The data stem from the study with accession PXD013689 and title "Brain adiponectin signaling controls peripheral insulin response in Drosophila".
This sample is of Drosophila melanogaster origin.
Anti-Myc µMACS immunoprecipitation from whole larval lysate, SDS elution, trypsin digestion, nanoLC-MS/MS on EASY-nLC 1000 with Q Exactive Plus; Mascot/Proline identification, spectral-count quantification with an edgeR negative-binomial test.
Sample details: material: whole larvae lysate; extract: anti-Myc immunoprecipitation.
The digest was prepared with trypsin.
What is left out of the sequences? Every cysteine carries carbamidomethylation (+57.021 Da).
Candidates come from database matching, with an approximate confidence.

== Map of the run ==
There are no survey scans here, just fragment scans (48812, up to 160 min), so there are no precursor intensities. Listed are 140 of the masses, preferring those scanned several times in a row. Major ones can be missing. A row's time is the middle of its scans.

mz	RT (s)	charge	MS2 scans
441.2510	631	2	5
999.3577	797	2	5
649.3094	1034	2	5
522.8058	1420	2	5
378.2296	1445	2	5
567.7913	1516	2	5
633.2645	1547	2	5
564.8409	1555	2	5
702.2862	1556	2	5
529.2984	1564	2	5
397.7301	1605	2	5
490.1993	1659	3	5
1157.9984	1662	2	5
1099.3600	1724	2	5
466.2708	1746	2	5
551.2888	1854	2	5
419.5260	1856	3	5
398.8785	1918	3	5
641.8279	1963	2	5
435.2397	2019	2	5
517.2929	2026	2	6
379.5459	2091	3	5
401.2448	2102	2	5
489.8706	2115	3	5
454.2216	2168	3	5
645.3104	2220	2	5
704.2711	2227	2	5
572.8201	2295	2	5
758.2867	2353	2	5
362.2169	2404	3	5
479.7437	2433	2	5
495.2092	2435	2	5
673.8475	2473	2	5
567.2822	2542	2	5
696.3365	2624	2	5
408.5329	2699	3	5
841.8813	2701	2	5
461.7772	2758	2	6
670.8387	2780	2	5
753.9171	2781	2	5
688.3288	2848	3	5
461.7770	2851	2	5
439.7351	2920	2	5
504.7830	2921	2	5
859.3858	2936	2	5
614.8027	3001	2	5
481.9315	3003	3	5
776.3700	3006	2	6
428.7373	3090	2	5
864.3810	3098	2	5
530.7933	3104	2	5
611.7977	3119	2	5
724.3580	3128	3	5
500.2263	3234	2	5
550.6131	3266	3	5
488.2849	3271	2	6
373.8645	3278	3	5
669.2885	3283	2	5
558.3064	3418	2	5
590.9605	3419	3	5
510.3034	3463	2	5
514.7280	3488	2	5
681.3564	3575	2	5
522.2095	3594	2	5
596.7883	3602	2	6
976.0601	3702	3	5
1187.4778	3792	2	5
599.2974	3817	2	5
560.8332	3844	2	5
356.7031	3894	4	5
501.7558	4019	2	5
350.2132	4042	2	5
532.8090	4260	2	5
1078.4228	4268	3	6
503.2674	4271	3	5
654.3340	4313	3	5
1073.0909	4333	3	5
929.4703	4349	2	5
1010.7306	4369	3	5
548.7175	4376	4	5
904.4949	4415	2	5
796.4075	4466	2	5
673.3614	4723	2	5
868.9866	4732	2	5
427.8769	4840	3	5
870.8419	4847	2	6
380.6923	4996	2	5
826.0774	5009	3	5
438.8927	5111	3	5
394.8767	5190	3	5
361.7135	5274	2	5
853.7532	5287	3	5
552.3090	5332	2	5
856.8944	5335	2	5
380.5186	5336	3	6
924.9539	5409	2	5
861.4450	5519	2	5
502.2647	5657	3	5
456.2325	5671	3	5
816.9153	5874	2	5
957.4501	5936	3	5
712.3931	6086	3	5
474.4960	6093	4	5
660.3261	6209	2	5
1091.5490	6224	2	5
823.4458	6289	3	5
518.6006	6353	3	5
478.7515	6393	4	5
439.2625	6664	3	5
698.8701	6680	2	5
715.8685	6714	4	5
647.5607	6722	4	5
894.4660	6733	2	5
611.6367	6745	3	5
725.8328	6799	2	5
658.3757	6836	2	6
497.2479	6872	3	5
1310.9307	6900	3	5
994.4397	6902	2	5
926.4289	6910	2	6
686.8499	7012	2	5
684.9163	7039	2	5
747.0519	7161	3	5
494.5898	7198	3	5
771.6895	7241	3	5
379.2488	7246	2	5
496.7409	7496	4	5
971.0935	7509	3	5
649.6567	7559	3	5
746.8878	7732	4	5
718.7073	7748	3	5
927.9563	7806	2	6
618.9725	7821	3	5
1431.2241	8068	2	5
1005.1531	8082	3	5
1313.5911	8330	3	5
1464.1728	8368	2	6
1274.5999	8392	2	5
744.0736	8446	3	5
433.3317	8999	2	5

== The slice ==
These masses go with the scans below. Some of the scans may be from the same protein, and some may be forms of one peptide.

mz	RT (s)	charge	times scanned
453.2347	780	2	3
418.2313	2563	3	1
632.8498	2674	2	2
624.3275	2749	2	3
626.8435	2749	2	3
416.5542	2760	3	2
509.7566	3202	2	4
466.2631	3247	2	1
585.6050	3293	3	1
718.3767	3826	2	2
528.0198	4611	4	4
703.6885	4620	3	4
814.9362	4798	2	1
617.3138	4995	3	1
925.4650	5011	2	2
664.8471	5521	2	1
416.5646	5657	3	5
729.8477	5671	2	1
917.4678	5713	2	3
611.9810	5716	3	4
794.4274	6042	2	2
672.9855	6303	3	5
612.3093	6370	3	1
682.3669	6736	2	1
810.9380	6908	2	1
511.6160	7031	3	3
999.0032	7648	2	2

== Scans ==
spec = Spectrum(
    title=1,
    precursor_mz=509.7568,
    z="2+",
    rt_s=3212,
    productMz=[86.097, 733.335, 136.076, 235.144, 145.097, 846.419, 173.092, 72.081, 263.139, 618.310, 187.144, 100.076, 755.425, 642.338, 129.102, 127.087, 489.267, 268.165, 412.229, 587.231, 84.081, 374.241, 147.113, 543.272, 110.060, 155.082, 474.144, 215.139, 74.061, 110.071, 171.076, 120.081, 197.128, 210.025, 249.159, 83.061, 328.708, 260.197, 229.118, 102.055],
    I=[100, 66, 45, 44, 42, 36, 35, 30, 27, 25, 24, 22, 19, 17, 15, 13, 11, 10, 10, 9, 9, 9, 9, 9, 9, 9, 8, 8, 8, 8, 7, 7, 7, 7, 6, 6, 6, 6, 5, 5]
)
Peaks accounted for: L/I immonium 86.097; y6 733.335; a2 145.097; y7 846.419; b2 173.092; y5 618.310; internal TL-CO 187.144; y1-H2O 129.102; y4 489.267; b3-H2O 268.165; K-NH3 immonium 84.081; y3 374.241; y1 147.113; b2-H2O 155.082; internal DEDN 474.144; internal TL 215.139; T immonium 74.061; internal TL-H2O 197.128; y2 260.197; internal LD 229.118; E immonium 102.055
Assignment: ATLDEDNLK
Confidence: 99%
Further peaks fit a co-eluting peptide: VYIVMHQK [z=2] - b2 263.139; y3 412.229; y4 543.272; y5 642.338; y6 755.425

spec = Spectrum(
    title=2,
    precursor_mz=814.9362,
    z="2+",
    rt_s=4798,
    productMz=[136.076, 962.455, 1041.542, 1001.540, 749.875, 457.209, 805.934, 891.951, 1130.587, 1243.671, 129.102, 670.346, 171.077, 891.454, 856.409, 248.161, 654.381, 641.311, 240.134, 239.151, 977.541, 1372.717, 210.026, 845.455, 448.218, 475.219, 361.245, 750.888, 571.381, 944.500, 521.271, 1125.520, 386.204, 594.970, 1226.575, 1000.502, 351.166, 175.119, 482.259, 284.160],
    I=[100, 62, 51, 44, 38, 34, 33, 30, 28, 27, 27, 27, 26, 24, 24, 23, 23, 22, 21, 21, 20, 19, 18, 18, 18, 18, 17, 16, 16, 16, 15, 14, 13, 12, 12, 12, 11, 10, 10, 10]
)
Peaks accounted for: y9 1001.540; parent-H2O^2+ 805.934; y10 1130.587; y11 1243.671; y1-H2O 129.102; y2 248.161; b2-NH3 240.134; b2-H2O 239.151; y12 1372.717; y7 845.455; y3 361.245; y5 571.381; b3 386.204; b4-NH3 482.259
Assignment: QKELEGVCNPIITK
Confidence: 99%

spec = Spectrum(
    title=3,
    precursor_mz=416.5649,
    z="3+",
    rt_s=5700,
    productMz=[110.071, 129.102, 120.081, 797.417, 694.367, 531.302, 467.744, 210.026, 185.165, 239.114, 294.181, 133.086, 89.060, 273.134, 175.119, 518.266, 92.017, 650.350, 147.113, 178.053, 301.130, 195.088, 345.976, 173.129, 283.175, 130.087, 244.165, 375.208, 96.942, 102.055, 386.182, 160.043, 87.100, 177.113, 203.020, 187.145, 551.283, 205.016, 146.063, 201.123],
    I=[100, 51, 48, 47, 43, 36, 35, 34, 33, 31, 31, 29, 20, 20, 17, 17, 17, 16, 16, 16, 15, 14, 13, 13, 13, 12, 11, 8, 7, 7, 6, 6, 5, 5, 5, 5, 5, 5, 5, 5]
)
Peaks accounted for: H immonium 110.071; y1-H2O 129.102; F immonium 120.081; y6 797.417; y7^2+ 467.744; a2 185.165; internal TH 239.114; y2 294.181; y8^2+ 518.266; y5 650.350; y1 147.113; internal VT-CO 173.129; y1-NH3 130.087; E immonium 102.055; internal THF 386.182; y4 551.283; internal VT 201.123
Assignment: LVTHFVQEFK
Confidence: 99%

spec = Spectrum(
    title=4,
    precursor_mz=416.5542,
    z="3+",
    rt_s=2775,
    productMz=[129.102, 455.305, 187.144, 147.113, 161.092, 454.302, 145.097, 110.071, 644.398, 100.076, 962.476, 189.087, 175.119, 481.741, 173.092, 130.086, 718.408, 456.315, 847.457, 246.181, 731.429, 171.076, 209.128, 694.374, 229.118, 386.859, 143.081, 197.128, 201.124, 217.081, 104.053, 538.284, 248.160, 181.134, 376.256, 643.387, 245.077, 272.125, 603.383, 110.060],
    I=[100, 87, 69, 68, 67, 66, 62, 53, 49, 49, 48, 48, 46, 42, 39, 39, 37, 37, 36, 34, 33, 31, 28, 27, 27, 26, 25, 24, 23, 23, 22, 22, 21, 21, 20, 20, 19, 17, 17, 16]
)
Relative to scan 1, the neutral mass is about 229.14 Da heavier. The peaks in common include that scan's b2 and y1. Moved by the same mass: that scan's y3 to 603.383 (y5 here), y4 to 718.408 (y6 here), y5 to 847.457 (y7 here), y6 to 962.476 (y8 here).
Peaks accounted for: y1-H2O 129.102; y1 147.113; a2 145.097; y8 962.476; y8^2+ 481.741; b2 173.092; y1-NH3 130.086; y6 718.408; y7 847.457; y9^2+ 538.284; y2 248.160; y3 376.256; y5 603.383
Assignment: ATLDEDNLKTK
Confidence: 99%

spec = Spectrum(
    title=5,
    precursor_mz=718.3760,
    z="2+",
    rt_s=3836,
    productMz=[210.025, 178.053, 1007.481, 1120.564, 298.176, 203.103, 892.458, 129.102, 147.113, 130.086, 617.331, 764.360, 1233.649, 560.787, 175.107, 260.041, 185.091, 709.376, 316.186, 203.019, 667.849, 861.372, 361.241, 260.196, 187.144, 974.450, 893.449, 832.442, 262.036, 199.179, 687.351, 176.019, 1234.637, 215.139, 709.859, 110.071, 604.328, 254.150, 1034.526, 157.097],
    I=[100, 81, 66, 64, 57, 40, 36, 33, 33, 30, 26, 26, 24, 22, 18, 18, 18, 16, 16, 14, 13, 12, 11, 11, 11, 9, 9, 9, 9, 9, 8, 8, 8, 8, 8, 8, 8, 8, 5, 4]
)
Peaks accounted for: y8 1007.481; y9 1120.564; b3-H2O 298.176; b2 203.103; y7 892.458; y1-H2O 129.102; y1 147.113; y1-NH3 130.086; y10^2+ 617.331; y6 764.360; y10 1233.649; y9^2+ 560.787; a2 175.107; b2-H2O 185.091; parent-H2O^2+ 709.376; b3 316.186; y11^2+ 667.849; y3 361.241; y2 260.196; internal TI-CO 187.144; internal TI 215.139; parent-NH3^2+ 709.859; y5 604.328
Assignment: TTILDKCNETIK
Confidence: 99%

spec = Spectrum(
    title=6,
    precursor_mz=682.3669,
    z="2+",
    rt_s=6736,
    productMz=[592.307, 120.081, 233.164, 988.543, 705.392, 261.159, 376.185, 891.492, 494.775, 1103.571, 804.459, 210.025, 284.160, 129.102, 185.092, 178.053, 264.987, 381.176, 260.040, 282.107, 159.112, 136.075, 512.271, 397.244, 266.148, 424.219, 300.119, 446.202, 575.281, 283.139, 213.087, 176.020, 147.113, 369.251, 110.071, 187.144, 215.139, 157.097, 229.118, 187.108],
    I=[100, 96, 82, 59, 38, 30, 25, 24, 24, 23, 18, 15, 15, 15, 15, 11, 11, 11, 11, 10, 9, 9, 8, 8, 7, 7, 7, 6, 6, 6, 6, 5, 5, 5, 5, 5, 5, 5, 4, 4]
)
Peaks accounted for: y5 592.307; F immonium 120.081; a2 233.164; y9 988.543; y6 705.392; b2 261.159; b3 376.185; y8 891.492; y9^2+ 494.775; y10 1103.571; y7 804.459; internal PSV 284.160; y1-H2O 129.102; internal PS 185.092; internal DPS-H2O 282.107; internal SV-CO 159.112; Y immonium 136.075; internal PSVL 397.244; internal PSV-H2O 266.148; y3 424.219; internal DPS 300.119; internal PANY 446.202; y5-NH3 575.281; internal PAN 283.139; internal DP 213.087; y1 147.113; internal PS-CO 157.097; internal LD 229.118; internal SV 187.108
Assignment: FLDPSVLPANYK
Confidence: 99%

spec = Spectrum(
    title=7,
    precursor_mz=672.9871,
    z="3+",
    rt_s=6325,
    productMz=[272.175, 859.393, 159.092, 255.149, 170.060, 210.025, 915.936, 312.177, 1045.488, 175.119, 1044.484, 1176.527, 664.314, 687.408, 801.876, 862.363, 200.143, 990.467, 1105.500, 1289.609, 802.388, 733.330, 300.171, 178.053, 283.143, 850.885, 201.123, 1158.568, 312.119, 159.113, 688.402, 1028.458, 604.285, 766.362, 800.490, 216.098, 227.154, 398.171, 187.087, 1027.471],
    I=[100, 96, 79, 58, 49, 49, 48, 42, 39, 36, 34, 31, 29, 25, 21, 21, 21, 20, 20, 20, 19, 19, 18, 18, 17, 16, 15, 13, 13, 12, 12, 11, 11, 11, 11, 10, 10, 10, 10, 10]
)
Peaks accounted for: a2 272.175; y14^2+ 859.393; W immonium 159.092; y15^2+ 915.936; y2 312.177; y1 175.119; y9 1176.527; y13^2+ 801.876; y6 862.363; y7 990.467; y8 1105.500; y10 1289.609; y5 733.330; b2 300.171; y14-NH3^2+ 850.885; y4 604.285; y12^2+ 766.362; b9 1027.471
Assignment: WLDANQLADKEEYEHR
Confidence: 99%

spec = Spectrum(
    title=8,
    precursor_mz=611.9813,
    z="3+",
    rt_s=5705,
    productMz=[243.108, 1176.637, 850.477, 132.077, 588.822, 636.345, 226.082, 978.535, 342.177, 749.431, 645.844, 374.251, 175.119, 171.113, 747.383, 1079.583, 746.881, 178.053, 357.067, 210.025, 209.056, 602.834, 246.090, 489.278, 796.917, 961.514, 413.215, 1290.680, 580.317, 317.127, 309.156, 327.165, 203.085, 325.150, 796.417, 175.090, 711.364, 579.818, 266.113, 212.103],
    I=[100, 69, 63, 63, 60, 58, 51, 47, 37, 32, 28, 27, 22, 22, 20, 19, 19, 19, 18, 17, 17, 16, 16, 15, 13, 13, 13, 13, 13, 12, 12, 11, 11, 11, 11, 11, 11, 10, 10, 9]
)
Peaks accounted for: b2 243.108; y10 1176.637; y7 850.477; y10^2+ 588.822; y5 636.345; b2-NH3 226.082; y8 978.535; b3 342.177; y6 749.431; y11^2+ 645.844; y3 374.251; y1 175.119; internal VA 171.113; y13^2+ iso1 747.383; y9 1079.583; y13^2+ 746.881; internal MN 246.090; y4 489.278; y14^2+ iso1 796.917; y8-NH3 961.514; b4 413.215; y11 1290.680; y10-H2O^2+ iso1 580.317; internal AMN 317.127; internal PTQ-H2O 309.156; internal PTQ 327.165; internal AM 203.085; b3-NH3 325.150; y14^2+ 796.417; internal AM-CO 175.090; y12^2+ 711.364; y10-H2O^2+ 579.818; internal NP 212.103
Assignment: NQVAMNPTQTIFDAKR
Confidence: 99%

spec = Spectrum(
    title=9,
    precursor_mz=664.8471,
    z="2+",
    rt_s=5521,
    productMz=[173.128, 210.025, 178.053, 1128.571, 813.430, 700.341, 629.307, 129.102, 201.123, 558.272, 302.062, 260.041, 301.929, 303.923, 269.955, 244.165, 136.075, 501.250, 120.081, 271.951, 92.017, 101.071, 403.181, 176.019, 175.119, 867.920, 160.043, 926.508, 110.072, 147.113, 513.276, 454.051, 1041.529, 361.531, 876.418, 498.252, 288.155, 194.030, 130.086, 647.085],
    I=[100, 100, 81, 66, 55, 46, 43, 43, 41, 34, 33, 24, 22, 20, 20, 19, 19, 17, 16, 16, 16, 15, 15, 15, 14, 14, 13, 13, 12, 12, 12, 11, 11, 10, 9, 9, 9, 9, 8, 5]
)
Peaks accounted for: a2 173.128; y11 1128.571; y8 813.430; y7 700.341; y6 629.307; y1-H2O 129.102; b2 201.123; y5 558.272; y2 244.165; y4 501.250; b4 403.181; y9 926.508; y1 147.113; y10 1041.529; b5-H2O 498.252; b3 288.155; y1-NH3 130.086
Assignment: TVSDILAAGPCPK
Confidence: 99%

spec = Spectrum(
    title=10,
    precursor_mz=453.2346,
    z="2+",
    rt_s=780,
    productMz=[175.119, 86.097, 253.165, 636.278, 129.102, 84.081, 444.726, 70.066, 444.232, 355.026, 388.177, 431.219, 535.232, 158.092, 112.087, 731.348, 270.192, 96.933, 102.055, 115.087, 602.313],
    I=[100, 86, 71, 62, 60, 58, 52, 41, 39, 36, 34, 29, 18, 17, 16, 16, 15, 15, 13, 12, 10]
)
Peaks accounted for: y1 175.119; L/I immonium 86.097; b2-NH3 253.165; y5 636.278; parent-NH3^2+ 444.726; parent-H2O^2+ 444.232; y6-NH3^2+ 388.177; y4 535.232; y1-NH3 158.092; R-NH3 immonium 112.087; b6 731.348; b2 270.192; E immonium 102.055; b5 602.313
Assignment: LRTACER
Confidence: 80%
Competing matches: anything else (confidence 20%)

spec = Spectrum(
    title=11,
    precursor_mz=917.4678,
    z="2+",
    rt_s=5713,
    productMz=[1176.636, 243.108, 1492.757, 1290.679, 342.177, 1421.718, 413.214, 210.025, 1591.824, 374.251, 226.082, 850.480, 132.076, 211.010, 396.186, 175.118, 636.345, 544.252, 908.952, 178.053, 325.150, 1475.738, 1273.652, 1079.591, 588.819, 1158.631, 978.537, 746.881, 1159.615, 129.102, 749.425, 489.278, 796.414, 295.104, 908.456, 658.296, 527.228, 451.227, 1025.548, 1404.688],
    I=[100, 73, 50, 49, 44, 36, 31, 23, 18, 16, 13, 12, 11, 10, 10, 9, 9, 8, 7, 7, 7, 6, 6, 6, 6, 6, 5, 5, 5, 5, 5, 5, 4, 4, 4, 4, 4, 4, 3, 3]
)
The same neutral mass as scan 8, in a different charge state and at about the same time. Shared peaks include scan 8's y7, y8, y9, y10, y10^2+, y11, y13^2+ and y14^2+.
Peaks accounted for: y10 1176.636; b2 243.108; y13 1492.757; y11 1290.679; b3 342.177; y12 1421.718; b4 413.214; y14 1591.824; y3 374.251; b2-NH3 226.082; y7 850.480; b4-NH3 396.186; y1 175.118; y5 636.345; b5 544.252; parent-NH3^2+ 908.952; b3-NH3 325.150; y13-NH3 1475.738; y11-NH3 1273.652; y9 1079.591; y10^2+ 588.819; y10-H2O 1158.631; y8 978.537; y13^2+ 746.881; y10-NH3 1159.615; y6 749.425; y4 489.278; y14^2+ 796.414; parent-H2O^2+ 908.456; b6 658.296; b5-NH3 527.228; y12-NH3 1404.688
Assignment: NQVAMNPTQTIFDAKR
Confidence: 99%

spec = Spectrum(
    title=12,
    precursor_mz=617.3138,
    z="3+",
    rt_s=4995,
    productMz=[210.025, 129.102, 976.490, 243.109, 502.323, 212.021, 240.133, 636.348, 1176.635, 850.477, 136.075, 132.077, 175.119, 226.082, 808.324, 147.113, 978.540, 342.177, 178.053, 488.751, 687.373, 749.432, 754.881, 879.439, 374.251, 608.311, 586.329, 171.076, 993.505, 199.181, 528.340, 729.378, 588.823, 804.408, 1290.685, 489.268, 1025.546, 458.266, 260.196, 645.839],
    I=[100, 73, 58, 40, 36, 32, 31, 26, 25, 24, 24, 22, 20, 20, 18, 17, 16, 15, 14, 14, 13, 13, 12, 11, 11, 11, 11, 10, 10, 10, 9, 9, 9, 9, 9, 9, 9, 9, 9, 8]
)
Compared with scan 8, the neutral mass is about 16.00 Da heavier. Recurring here: that scan's y5, y6, y7, y8, y10, y10^2+, y11 and y11^2+. Moved by the same mass, divided by the ion's charge: scan 8's y13^2+ to 754.881, y14^2+ to 804.408.
Peaks accounted for: b2 243.109; y5 636.348; y10 1176.635; y7 850.477; y1 175.119; b2-NH3 226.082; y8 978.540; b3 342.177; y6 749.432; y13^2+ 754.881; y3 374.251; y10^2+ 588.823; y14^2+ 804.408; y11 1290.685; y11^2+ 645.839
Assignment: NQVAM[+15.9949]NPTQTIFDAKR
Confidence: 99%

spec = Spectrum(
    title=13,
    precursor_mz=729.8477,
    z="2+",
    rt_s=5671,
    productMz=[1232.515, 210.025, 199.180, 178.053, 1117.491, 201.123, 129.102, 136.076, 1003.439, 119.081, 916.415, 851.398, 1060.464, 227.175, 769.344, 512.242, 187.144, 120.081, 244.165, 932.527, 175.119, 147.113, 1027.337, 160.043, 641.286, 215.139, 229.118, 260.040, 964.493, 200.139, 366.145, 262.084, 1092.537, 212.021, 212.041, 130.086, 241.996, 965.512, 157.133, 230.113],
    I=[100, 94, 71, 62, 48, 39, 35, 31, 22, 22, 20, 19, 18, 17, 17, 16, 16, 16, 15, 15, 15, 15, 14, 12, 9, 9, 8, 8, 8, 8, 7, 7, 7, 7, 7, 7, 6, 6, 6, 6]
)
Peaks accounted for: y11 1232.515; a2 199.180; y10 1117.491; internal LD-CO 201.123; Y immonium 136.076; y8 1003.439; y7 916.415; y9 1060.464; b2 227.175; y6 769.344; y4 512.242; F immonium 120.081; y1 175.119; y5 641.286; internal LD 229.118
Assignment: LLDGGSFQEYSSR
Confidence: 99%

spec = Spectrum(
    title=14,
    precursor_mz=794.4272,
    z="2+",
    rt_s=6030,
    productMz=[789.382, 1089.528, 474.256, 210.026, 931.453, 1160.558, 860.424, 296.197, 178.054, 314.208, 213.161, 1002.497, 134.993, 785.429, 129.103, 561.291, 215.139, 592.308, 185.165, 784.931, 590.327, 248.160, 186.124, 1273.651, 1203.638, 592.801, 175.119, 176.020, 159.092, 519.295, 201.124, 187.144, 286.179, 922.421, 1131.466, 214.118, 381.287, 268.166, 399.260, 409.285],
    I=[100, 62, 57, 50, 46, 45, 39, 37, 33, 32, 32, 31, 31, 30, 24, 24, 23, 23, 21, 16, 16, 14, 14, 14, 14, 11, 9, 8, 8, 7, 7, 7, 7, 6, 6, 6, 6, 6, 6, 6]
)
Peaks accounted for: y7 789.382; y11 1089.528; y4 474.256; y9 931.453; y12 1160.558; y8 860.424; b3-H2O 296.197; b3 314.208; b2 213.161; y10 1002.497; parent-H2O^2+ iso1 785.429; y1-H2O 129.103; y5 561.291; internal LT 215.139; a2 185.165; parent-H2O^2+ 784.931; y2 248.160; y13 1273.651; internal LT-CO 187.144; internal TLA 286.179; internal AAA 214.118; internal TLA-H2O 268.166; internal LTLA 399.260; b4-H2O 409.285
Assignment: VLTLASAAAPMSPETK as its M+1 isotope
Confidence: 99%

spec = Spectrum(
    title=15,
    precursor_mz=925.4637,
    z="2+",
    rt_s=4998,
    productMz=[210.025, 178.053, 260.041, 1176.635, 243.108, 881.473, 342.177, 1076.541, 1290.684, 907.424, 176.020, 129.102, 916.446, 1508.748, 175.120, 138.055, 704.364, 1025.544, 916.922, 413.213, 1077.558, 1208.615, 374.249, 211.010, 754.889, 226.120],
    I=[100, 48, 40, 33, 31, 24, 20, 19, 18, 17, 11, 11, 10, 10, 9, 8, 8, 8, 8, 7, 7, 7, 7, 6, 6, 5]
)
The same neutral mass as scan 12, in a different charge state and at about the same time. The peaks in common include scan 12's b2, b3, y1, y3, y10 and y11.
Peaks accounted for: y10 1176.635; b2 243.108; b3 342.177; y11 1290.684; y13 1508.748; y1 175.120; b4 413.213; y3 374.249
Assignment: NQVAM[+15.9949]NPTQTIFDAKR
Confidence: 90%

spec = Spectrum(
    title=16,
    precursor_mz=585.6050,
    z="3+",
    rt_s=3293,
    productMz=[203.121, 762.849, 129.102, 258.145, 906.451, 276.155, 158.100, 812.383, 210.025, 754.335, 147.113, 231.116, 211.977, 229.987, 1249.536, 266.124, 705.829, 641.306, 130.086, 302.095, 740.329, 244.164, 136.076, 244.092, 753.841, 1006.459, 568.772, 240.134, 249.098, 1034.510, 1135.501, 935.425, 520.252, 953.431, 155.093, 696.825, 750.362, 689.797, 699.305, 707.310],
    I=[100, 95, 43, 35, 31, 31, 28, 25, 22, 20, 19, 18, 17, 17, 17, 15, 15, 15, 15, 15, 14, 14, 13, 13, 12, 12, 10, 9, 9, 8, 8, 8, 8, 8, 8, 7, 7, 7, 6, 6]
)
Peaks accounted for: a2 203.121; y12^2+ 762.849; y1-H2O 129.102; y2-H2O 258.145; y2 276.155; y13^2+ 812.383; y12-NH3^2+ 754.335; y1 147.113; b2 231.116; y11^2+ 705.829; y10^2+ 641.306; y1-NH3 130.086; b12^2+ 740.329; Y immonium 136.076; internal NE 244.092; y12-H2O^2+ 753.841; y7-H2O 935.425; y7 953.431; y11-H2O^2+ 696.825
Assignment: MVNEAEKYRNEDEK
Confidence: 99%

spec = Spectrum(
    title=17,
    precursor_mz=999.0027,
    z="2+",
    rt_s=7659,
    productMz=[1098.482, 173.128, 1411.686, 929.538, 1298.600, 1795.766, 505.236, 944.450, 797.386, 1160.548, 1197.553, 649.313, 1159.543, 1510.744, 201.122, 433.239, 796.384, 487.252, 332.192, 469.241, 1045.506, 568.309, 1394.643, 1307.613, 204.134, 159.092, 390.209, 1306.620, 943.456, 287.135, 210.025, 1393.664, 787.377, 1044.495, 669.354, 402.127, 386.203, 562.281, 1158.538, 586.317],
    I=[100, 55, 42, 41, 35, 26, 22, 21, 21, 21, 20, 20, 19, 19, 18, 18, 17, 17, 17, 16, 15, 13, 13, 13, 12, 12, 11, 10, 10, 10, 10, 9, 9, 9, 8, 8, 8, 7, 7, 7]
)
Peaks accounted for: y9 1098.482; a2 173.128; y12 1411.686; y11 1298.600; y4 505.236; y10 1197.553; y13 1510.744; b2 201.122; b5 487.252; b5-H2O 469.241; b6-H2O 568.309; y12-NH3 1394.643; y3 390.209; internal TNA 287.135; y12-H2O 1393.664; internal VTNA 386.203; b6 586.317
Assignment: TVTNAVITVPAYFN[+0.9840]DSQR
Confidence: 85%
Competing matches: anything else (confidence 15%)

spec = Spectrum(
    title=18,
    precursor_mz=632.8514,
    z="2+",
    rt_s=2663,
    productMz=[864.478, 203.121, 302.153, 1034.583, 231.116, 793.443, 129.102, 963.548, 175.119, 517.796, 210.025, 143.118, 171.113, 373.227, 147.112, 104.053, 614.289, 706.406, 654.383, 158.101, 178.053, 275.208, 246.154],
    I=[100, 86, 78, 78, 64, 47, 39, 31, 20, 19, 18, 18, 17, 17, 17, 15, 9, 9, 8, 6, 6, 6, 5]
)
Peaks accounted for: y9 864.478; a2 203.121; b3 302.153; y11 1034.583; b2 231.116; y8 793.443; y1-H2O 129.102; y10 963.548; y11^2+ 517.796; internal VA-CO 143.118; internal VA 171.113; y1 147.112; M immonium 104.053; y7 706.406; y2 275.208
Assignment: MVAVASSSGSLKK
Confidence: 99%

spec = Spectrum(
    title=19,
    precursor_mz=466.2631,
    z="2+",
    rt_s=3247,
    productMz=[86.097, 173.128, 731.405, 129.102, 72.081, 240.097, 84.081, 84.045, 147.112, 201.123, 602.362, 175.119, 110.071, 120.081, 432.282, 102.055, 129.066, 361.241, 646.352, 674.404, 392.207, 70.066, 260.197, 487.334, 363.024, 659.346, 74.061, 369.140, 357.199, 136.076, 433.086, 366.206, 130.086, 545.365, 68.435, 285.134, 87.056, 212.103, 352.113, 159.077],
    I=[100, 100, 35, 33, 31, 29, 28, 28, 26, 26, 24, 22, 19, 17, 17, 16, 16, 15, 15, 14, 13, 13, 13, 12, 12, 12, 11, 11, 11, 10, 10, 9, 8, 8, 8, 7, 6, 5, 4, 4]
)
Peaks accounted for: L/I immonium 86.097; y1-H2O 129.102; b2-H2O 240.097; K-NH3 immonium 84.081; E-H2O immonium 84.045; y1 147.112; y4 432.282; a1 102.055; y3 361.241; y6 674.404; y2 260.197; T immonium 74.061; b3-H2O 369.140; y1-NH3 130.086; y5 545.365
Assignment: EQELATLK
Confidence: 85%
Competing matches: SIEDAIKR (confidence 10%)
More than one peptide fits the precursor and some of the fragments.

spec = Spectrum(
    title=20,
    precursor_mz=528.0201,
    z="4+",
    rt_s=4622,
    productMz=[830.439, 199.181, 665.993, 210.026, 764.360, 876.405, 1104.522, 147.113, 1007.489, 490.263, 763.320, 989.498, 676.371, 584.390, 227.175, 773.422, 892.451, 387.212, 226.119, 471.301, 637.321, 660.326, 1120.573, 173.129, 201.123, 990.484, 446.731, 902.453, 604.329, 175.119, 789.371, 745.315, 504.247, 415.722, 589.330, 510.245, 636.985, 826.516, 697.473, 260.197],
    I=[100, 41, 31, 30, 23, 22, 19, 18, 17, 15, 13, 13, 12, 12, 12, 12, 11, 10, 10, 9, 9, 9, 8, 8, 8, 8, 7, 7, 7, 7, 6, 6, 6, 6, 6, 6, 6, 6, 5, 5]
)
Against scan 5, this peptide measures about 673.31 Da heavier. The peaks in common include that scan's y1, y2, y5, y6, y7, y8 and y9. Moved by the same mass: scan 5's b2 to 876.405 (b8 here), b3 to 989.498 (b9 here).
Peaks accounted for: y17^3+ 665.993; y6 764.360; b8 876.405; y1 147.113; y8 1007.489; b9 989.498; y7 892.451; y16^3+ iso1 637.321; y9 1120.573; a2 173.129; b2 201.123; y7^2+ 446.731; y5 604.329; y8^2+ 504.247; y16^3+ 636.985; y2 260.197
Assignment: ISDSDRTTILDKCNETIK
Confidence: 99%

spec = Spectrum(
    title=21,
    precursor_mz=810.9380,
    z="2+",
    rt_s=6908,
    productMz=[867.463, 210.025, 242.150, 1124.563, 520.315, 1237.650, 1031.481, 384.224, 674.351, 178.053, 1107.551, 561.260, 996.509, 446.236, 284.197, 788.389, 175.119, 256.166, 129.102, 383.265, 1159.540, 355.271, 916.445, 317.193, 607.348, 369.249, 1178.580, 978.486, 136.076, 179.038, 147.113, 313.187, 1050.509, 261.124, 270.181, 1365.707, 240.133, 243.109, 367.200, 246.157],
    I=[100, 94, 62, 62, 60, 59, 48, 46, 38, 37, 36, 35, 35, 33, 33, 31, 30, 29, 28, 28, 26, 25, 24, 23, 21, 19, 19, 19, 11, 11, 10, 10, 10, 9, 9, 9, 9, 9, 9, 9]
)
Peaks accounted for: y7 867.463; internal IQ 242.150; y9 1124.563; y4 520.315; y10 1237.650; b4 384.224; y11-H2O^2+ 674.351; y8 996.509; b3 256.166; y1-H2O 129.102; y5 607.348; y8-H2O 978.486; Y immonium 136.076; y1 147.113; internal AIQ 313.187; internal PY 261.124; y11 1365.707; b4-NH3 367.200
Assignment: AAIQIQEPYSPYLK
Confidence: 99%

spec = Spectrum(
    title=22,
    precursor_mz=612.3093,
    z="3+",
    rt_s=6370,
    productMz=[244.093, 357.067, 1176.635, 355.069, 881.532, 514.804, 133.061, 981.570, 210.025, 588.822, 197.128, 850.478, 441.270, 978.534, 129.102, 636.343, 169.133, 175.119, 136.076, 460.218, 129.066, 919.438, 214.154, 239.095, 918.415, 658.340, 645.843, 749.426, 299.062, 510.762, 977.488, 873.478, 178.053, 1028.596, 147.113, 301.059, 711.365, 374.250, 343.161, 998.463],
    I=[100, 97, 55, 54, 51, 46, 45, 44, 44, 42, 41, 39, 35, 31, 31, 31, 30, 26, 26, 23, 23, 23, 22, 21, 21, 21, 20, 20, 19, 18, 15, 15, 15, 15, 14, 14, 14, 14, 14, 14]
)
Against scan 8, the neutral mass is about 0.98 Da heavier. Recurring here: that scan's y5, y6, y7, y8, y10, y10^2+, y11^2+ and y12^2+. Shifted by that mass: scan 8's b2 to 244.093, b3 to 343.161.
Peaks accounted for: b2 244.093; y10 1176.635; y10^2+ 588.822; y7 850.478; y8 978.534; y5 636.343; y1 175.119; y11^2+ 645.843; y6 749.426; y12^2+ 711.365; y3 374.250; b3 343.161
Assignment: N[+0.9840]QVAMNPTQTIFDAKR
Confidence: 85%
Competing matches: NQ[+0.9840]VAMNPTQTIFDAKR (confidence 10%)
These differ only in where the modification sits.

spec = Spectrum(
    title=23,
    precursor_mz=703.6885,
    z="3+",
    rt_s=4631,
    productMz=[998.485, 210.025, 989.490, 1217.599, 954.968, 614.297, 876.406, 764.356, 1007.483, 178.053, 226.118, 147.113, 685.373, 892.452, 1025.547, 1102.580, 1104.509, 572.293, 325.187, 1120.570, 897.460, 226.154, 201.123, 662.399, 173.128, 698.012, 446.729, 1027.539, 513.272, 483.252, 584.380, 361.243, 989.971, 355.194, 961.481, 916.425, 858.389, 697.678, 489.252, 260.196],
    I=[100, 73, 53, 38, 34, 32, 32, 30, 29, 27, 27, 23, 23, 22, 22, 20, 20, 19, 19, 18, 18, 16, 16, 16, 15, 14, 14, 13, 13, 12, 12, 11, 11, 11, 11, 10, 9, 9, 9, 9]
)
Same neutral mass as scan 20, at another charge and at about the same time. Recurring here: scan 20's b9, y1, y2, y6, y7, y7^2+, y8 and y9.
Peaks accounted for: y17^2+ 998.485; b9 989.490; b11 1217.599; y16^2+ 954.968; b8 876.406; y6 764.356; y8 1007.483; y1 147.113; y7 892.452; b10 1102.580; y9 1120.570; y15^2+ 897.460; b2 201.123; a2 173.128; parent-NH3^3+ 698.012; y7^2+ 446.729; y3 361.243; y17-NH3^2+ 989.971; b16-H2O^2+ 916.425; b8-H2O 858.389; parent-H2O^3+ 697.678; y2 260.196
Assignment: ISDSDRTTILDKCNETIK
Confidence: 99%

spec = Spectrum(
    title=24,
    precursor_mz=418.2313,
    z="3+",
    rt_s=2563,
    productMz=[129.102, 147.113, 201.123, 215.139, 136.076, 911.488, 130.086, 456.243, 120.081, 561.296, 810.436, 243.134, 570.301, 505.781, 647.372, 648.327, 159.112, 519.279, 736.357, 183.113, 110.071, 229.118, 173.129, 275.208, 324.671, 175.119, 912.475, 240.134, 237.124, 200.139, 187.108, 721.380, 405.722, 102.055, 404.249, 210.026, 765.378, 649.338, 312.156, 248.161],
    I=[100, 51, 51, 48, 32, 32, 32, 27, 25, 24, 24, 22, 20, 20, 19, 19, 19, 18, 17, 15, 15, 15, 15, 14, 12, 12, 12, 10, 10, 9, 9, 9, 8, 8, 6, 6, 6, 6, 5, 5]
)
Peaks accounted for: y1-H2O 129.102; y1 147.113; internal VT 201.123; a2 215.139; Y immonium 136.076; y7 911.488; y1-NH3 130.086; y7^2+ 456.243; y9-H2O^2+ 561.296; y6 810.436; b2 243.134; y9^2+ 570.301; y8^2+ 505.781; y5 647.372; y4 519.279; internal VT-H2O 183.113; internal EV 229.118; internal VT-CO 173.129; y2 275.208; y6^2+ 405.722; E immonium 102.055; y3 404.249
Assignment: IEVTYKDEKK
Confidence: 99%

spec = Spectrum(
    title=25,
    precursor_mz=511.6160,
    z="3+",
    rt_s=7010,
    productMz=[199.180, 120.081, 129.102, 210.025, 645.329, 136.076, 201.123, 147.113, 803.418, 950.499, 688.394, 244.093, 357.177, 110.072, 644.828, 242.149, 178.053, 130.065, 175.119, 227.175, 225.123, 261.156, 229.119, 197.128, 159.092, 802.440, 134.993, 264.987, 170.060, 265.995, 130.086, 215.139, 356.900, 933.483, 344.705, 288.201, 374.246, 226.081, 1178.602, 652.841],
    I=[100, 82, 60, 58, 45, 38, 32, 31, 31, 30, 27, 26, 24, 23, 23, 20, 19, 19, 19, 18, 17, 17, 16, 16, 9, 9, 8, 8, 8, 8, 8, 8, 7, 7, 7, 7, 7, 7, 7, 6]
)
Peaks accounted for: a2 199.180; F immonium 120.081; y1-H2O 129.102; y11-NH3^2+ 645.329; internal DL-CO 201.123; y1 147.113; y7 803.418; y8 950.499; y6 688.394; internal QD 244.093; internal LQD 357.177; y11-H2O^2+ 644.828; internal LQ 242.149; b2 227.175; y2 261.156; internal DL 229.119; y1-NH3 130.086; y8-NH3 933.483; y6^2+ 344.705; y3 374.246; y10 1178.602
Assignment: LLQDLFN[+0.9840]GKELNK
Confidence: 95%

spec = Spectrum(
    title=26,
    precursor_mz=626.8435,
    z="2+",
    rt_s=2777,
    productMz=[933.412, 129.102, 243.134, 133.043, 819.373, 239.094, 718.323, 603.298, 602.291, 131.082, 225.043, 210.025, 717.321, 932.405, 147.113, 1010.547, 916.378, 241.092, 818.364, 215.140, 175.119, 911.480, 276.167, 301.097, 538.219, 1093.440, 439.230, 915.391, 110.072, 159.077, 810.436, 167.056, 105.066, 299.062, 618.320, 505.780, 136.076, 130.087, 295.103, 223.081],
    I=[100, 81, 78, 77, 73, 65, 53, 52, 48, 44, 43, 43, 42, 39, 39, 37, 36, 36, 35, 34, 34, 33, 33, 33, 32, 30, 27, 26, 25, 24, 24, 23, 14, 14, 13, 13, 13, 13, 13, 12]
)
The same neutral mass as scan 24, at another charge, but 4 min later. Shared peaks include scan 24's b2, y1, y6, y7 and y8^2+.
Peaks accounted for: y1-H2O 129.102; b2 243.134; y1 147.113; y8 1010.547; a2 215.140; y7 911.480; y6 810.436; y8^2+ 505.780; Y immonium 136.076; y1-NH3 130.087
Assignment: IEVTYKDEKK
Confidence: 90%
Further peaks fit a co-eluting peptide: ASCNTDYYTR [z=2] - b2 159.077; y1 175.119; y2 276.167; y3 439.230; y4 602.291; y5 717.321; y6 818.364; y7 932.405

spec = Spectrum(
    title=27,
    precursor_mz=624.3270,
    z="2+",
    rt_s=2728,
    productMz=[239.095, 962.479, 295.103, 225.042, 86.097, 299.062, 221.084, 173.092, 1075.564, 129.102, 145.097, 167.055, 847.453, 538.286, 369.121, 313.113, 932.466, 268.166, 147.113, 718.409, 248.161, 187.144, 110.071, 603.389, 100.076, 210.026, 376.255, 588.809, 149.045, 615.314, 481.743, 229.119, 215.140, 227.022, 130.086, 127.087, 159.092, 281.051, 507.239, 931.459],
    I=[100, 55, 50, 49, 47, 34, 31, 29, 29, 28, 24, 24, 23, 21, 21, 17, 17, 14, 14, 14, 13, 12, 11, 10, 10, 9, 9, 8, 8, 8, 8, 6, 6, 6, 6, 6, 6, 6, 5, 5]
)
Same neutral mass as scan 4, in a different charge state. Recurring here: scan 4's y1, y2, y3, y6, y7, y8, y8^2+ and y9^2+.
Peaks accounted for: y8 962.479; L/I immonium 86.097; b2 173.092; y9 1075.564; y1-H2O 129.102; a2 145.097; y7 847.453; y9^2+ 538.286; b3-H2O 268.166; y1 147.113; y6 718.409; y2 248.161; internal TL-CO 187.144; y3 376.255; y10^2+ 588.809; y8^2+ 481.743; internal LD 229.119; internal TL 215.140; y1-NH3 130.086
Assignment: ATLDEDNLKTK
Confidence: 99%

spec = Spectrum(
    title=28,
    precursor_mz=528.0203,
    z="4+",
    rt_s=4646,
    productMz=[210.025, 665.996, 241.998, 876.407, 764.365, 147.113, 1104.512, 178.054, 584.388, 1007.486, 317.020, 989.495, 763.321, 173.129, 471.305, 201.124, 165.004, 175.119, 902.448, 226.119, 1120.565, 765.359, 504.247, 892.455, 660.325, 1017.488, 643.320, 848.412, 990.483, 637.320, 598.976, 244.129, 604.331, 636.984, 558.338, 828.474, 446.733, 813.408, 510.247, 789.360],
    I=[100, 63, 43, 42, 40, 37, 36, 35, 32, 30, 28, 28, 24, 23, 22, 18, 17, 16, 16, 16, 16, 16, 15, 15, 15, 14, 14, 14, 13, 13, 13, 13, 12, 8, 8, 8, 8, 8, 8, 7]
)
The same precursor as scan 20 and at about the same time. Recurring here: that scan's y6, y7, y7^2+, y8, y8^2+, y9, y16^3+ and y17^3+.
Peaks accounted for: y17^3+ 665.996; b8 876.407; y6 764.365; y1 147.113; y8 1007.486; b9 989.495; a2 173.129; b2 201.124; y9 1120.565; y8^2+ 504.247; y7 892.455; a8 848.412; y16^3+ iso1 637.320; y5 604.331; y16^3+ 636.984; y7^2+ 446.733
Assignment: ISDSDRTTILDKCNETIK
Confidence: 99%

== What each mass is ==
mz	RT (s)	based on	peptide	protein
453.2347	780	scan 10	LRTACER (uncertain)	Hsc70-4 (or a close relative), if the peptide is right
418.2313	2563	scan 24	IEVTYKDEKK	Hsc70-4
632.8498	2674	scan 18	MVAVASSSGSLKK	bgm
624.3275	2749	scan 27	ATLDEDNLKTK	Hsc70-4
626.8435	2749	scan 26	IEVTYKDEKK	Hsc70-4
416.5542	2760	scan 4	ATLDEDNLKTK	Hsc70-4
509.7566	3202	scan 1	ATLDEDNLK	Hsc70-4
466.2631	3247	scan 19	EQELATLK	-
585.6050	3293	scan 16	MVNEAEKYRNEDEK	Hsc70-4
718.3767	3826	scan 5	TTILDKCNETIK	Hsc70-4
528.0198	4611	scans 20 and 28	ISDSDRTTILDKCNETIK	Hsc70-4
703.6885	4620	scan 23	ISDSDRTTILDKCNETIK	Hsc70-4
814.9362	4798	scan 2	QKELEGVCNPIITK	Hsc70-4
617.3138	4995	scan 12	NQVAM[+15.9949]NPTQTIFDAKR	Hsc70-4
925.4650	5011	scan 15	NQVAM[+15.9949]NPTQTIFDAKR	Hsc70-4
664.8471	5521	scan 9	TVSDILAAGPCPK	bgm
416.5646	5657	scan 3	LVTHFVQEFK	Hsc70-4
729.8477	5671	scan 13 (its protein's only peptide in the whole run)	LLDGGSFQEYSSR	Uncharacterized protein, isoform A (Q9VID5) (rests on one peptide)
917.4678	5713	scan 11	NQVAMNPTQTIFDAKR	Hsc70-4
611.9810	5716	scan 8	NQVAMNPTQTIFDAKR	Hsc70-4
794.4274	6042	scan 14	VLTLASAAAPMSPETK as its M+1 isotope	bgm
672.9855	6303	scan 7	WLDANQLADKEEYEHR	Hsc70-4
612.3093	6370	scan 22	N[+0.9840]QVAMNPTQTIFDAKR (site uncertain)	Hsc70-4
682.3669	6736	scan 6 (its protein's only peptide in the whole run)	FLDPSVLPANYK	RE26342p (Q8SYZ8) (rests on one peptide)
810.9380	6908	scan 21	AAIQIQEPYSPYLK	bgm
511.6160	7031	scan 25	LLQDLFN[+0.9840]GKELNK	Hsc70-4
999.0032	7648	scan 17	TVTNAVITVPAYFN[+0.9840]DSQR	Hsc70-4

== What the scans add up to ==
- Scans 1, 2, 3, 4, 5, 7, 8, 11, 12, 15, 16, 17, 20, 22, 23, 24, 25, 26, 27 and 28: 12 peptides of Heat shock 70 kDa protein cognate 4 (Hsc70-4, P11147). These scans cover residues 57-72, 103-112, 138-155, 237-246, 349-361, 518-531 and 551-609 of its 651 residues. Scan 10 may belong here too.
- Scans 9, 14, 18 and 21: 4 peptides of Very long-chain-fatty-acid--CoA ligase bubblegum (bgm, Q9V3S9). These scans cover residues 175-188, 331-343, 390-405 and 590-602 of its 666 residues.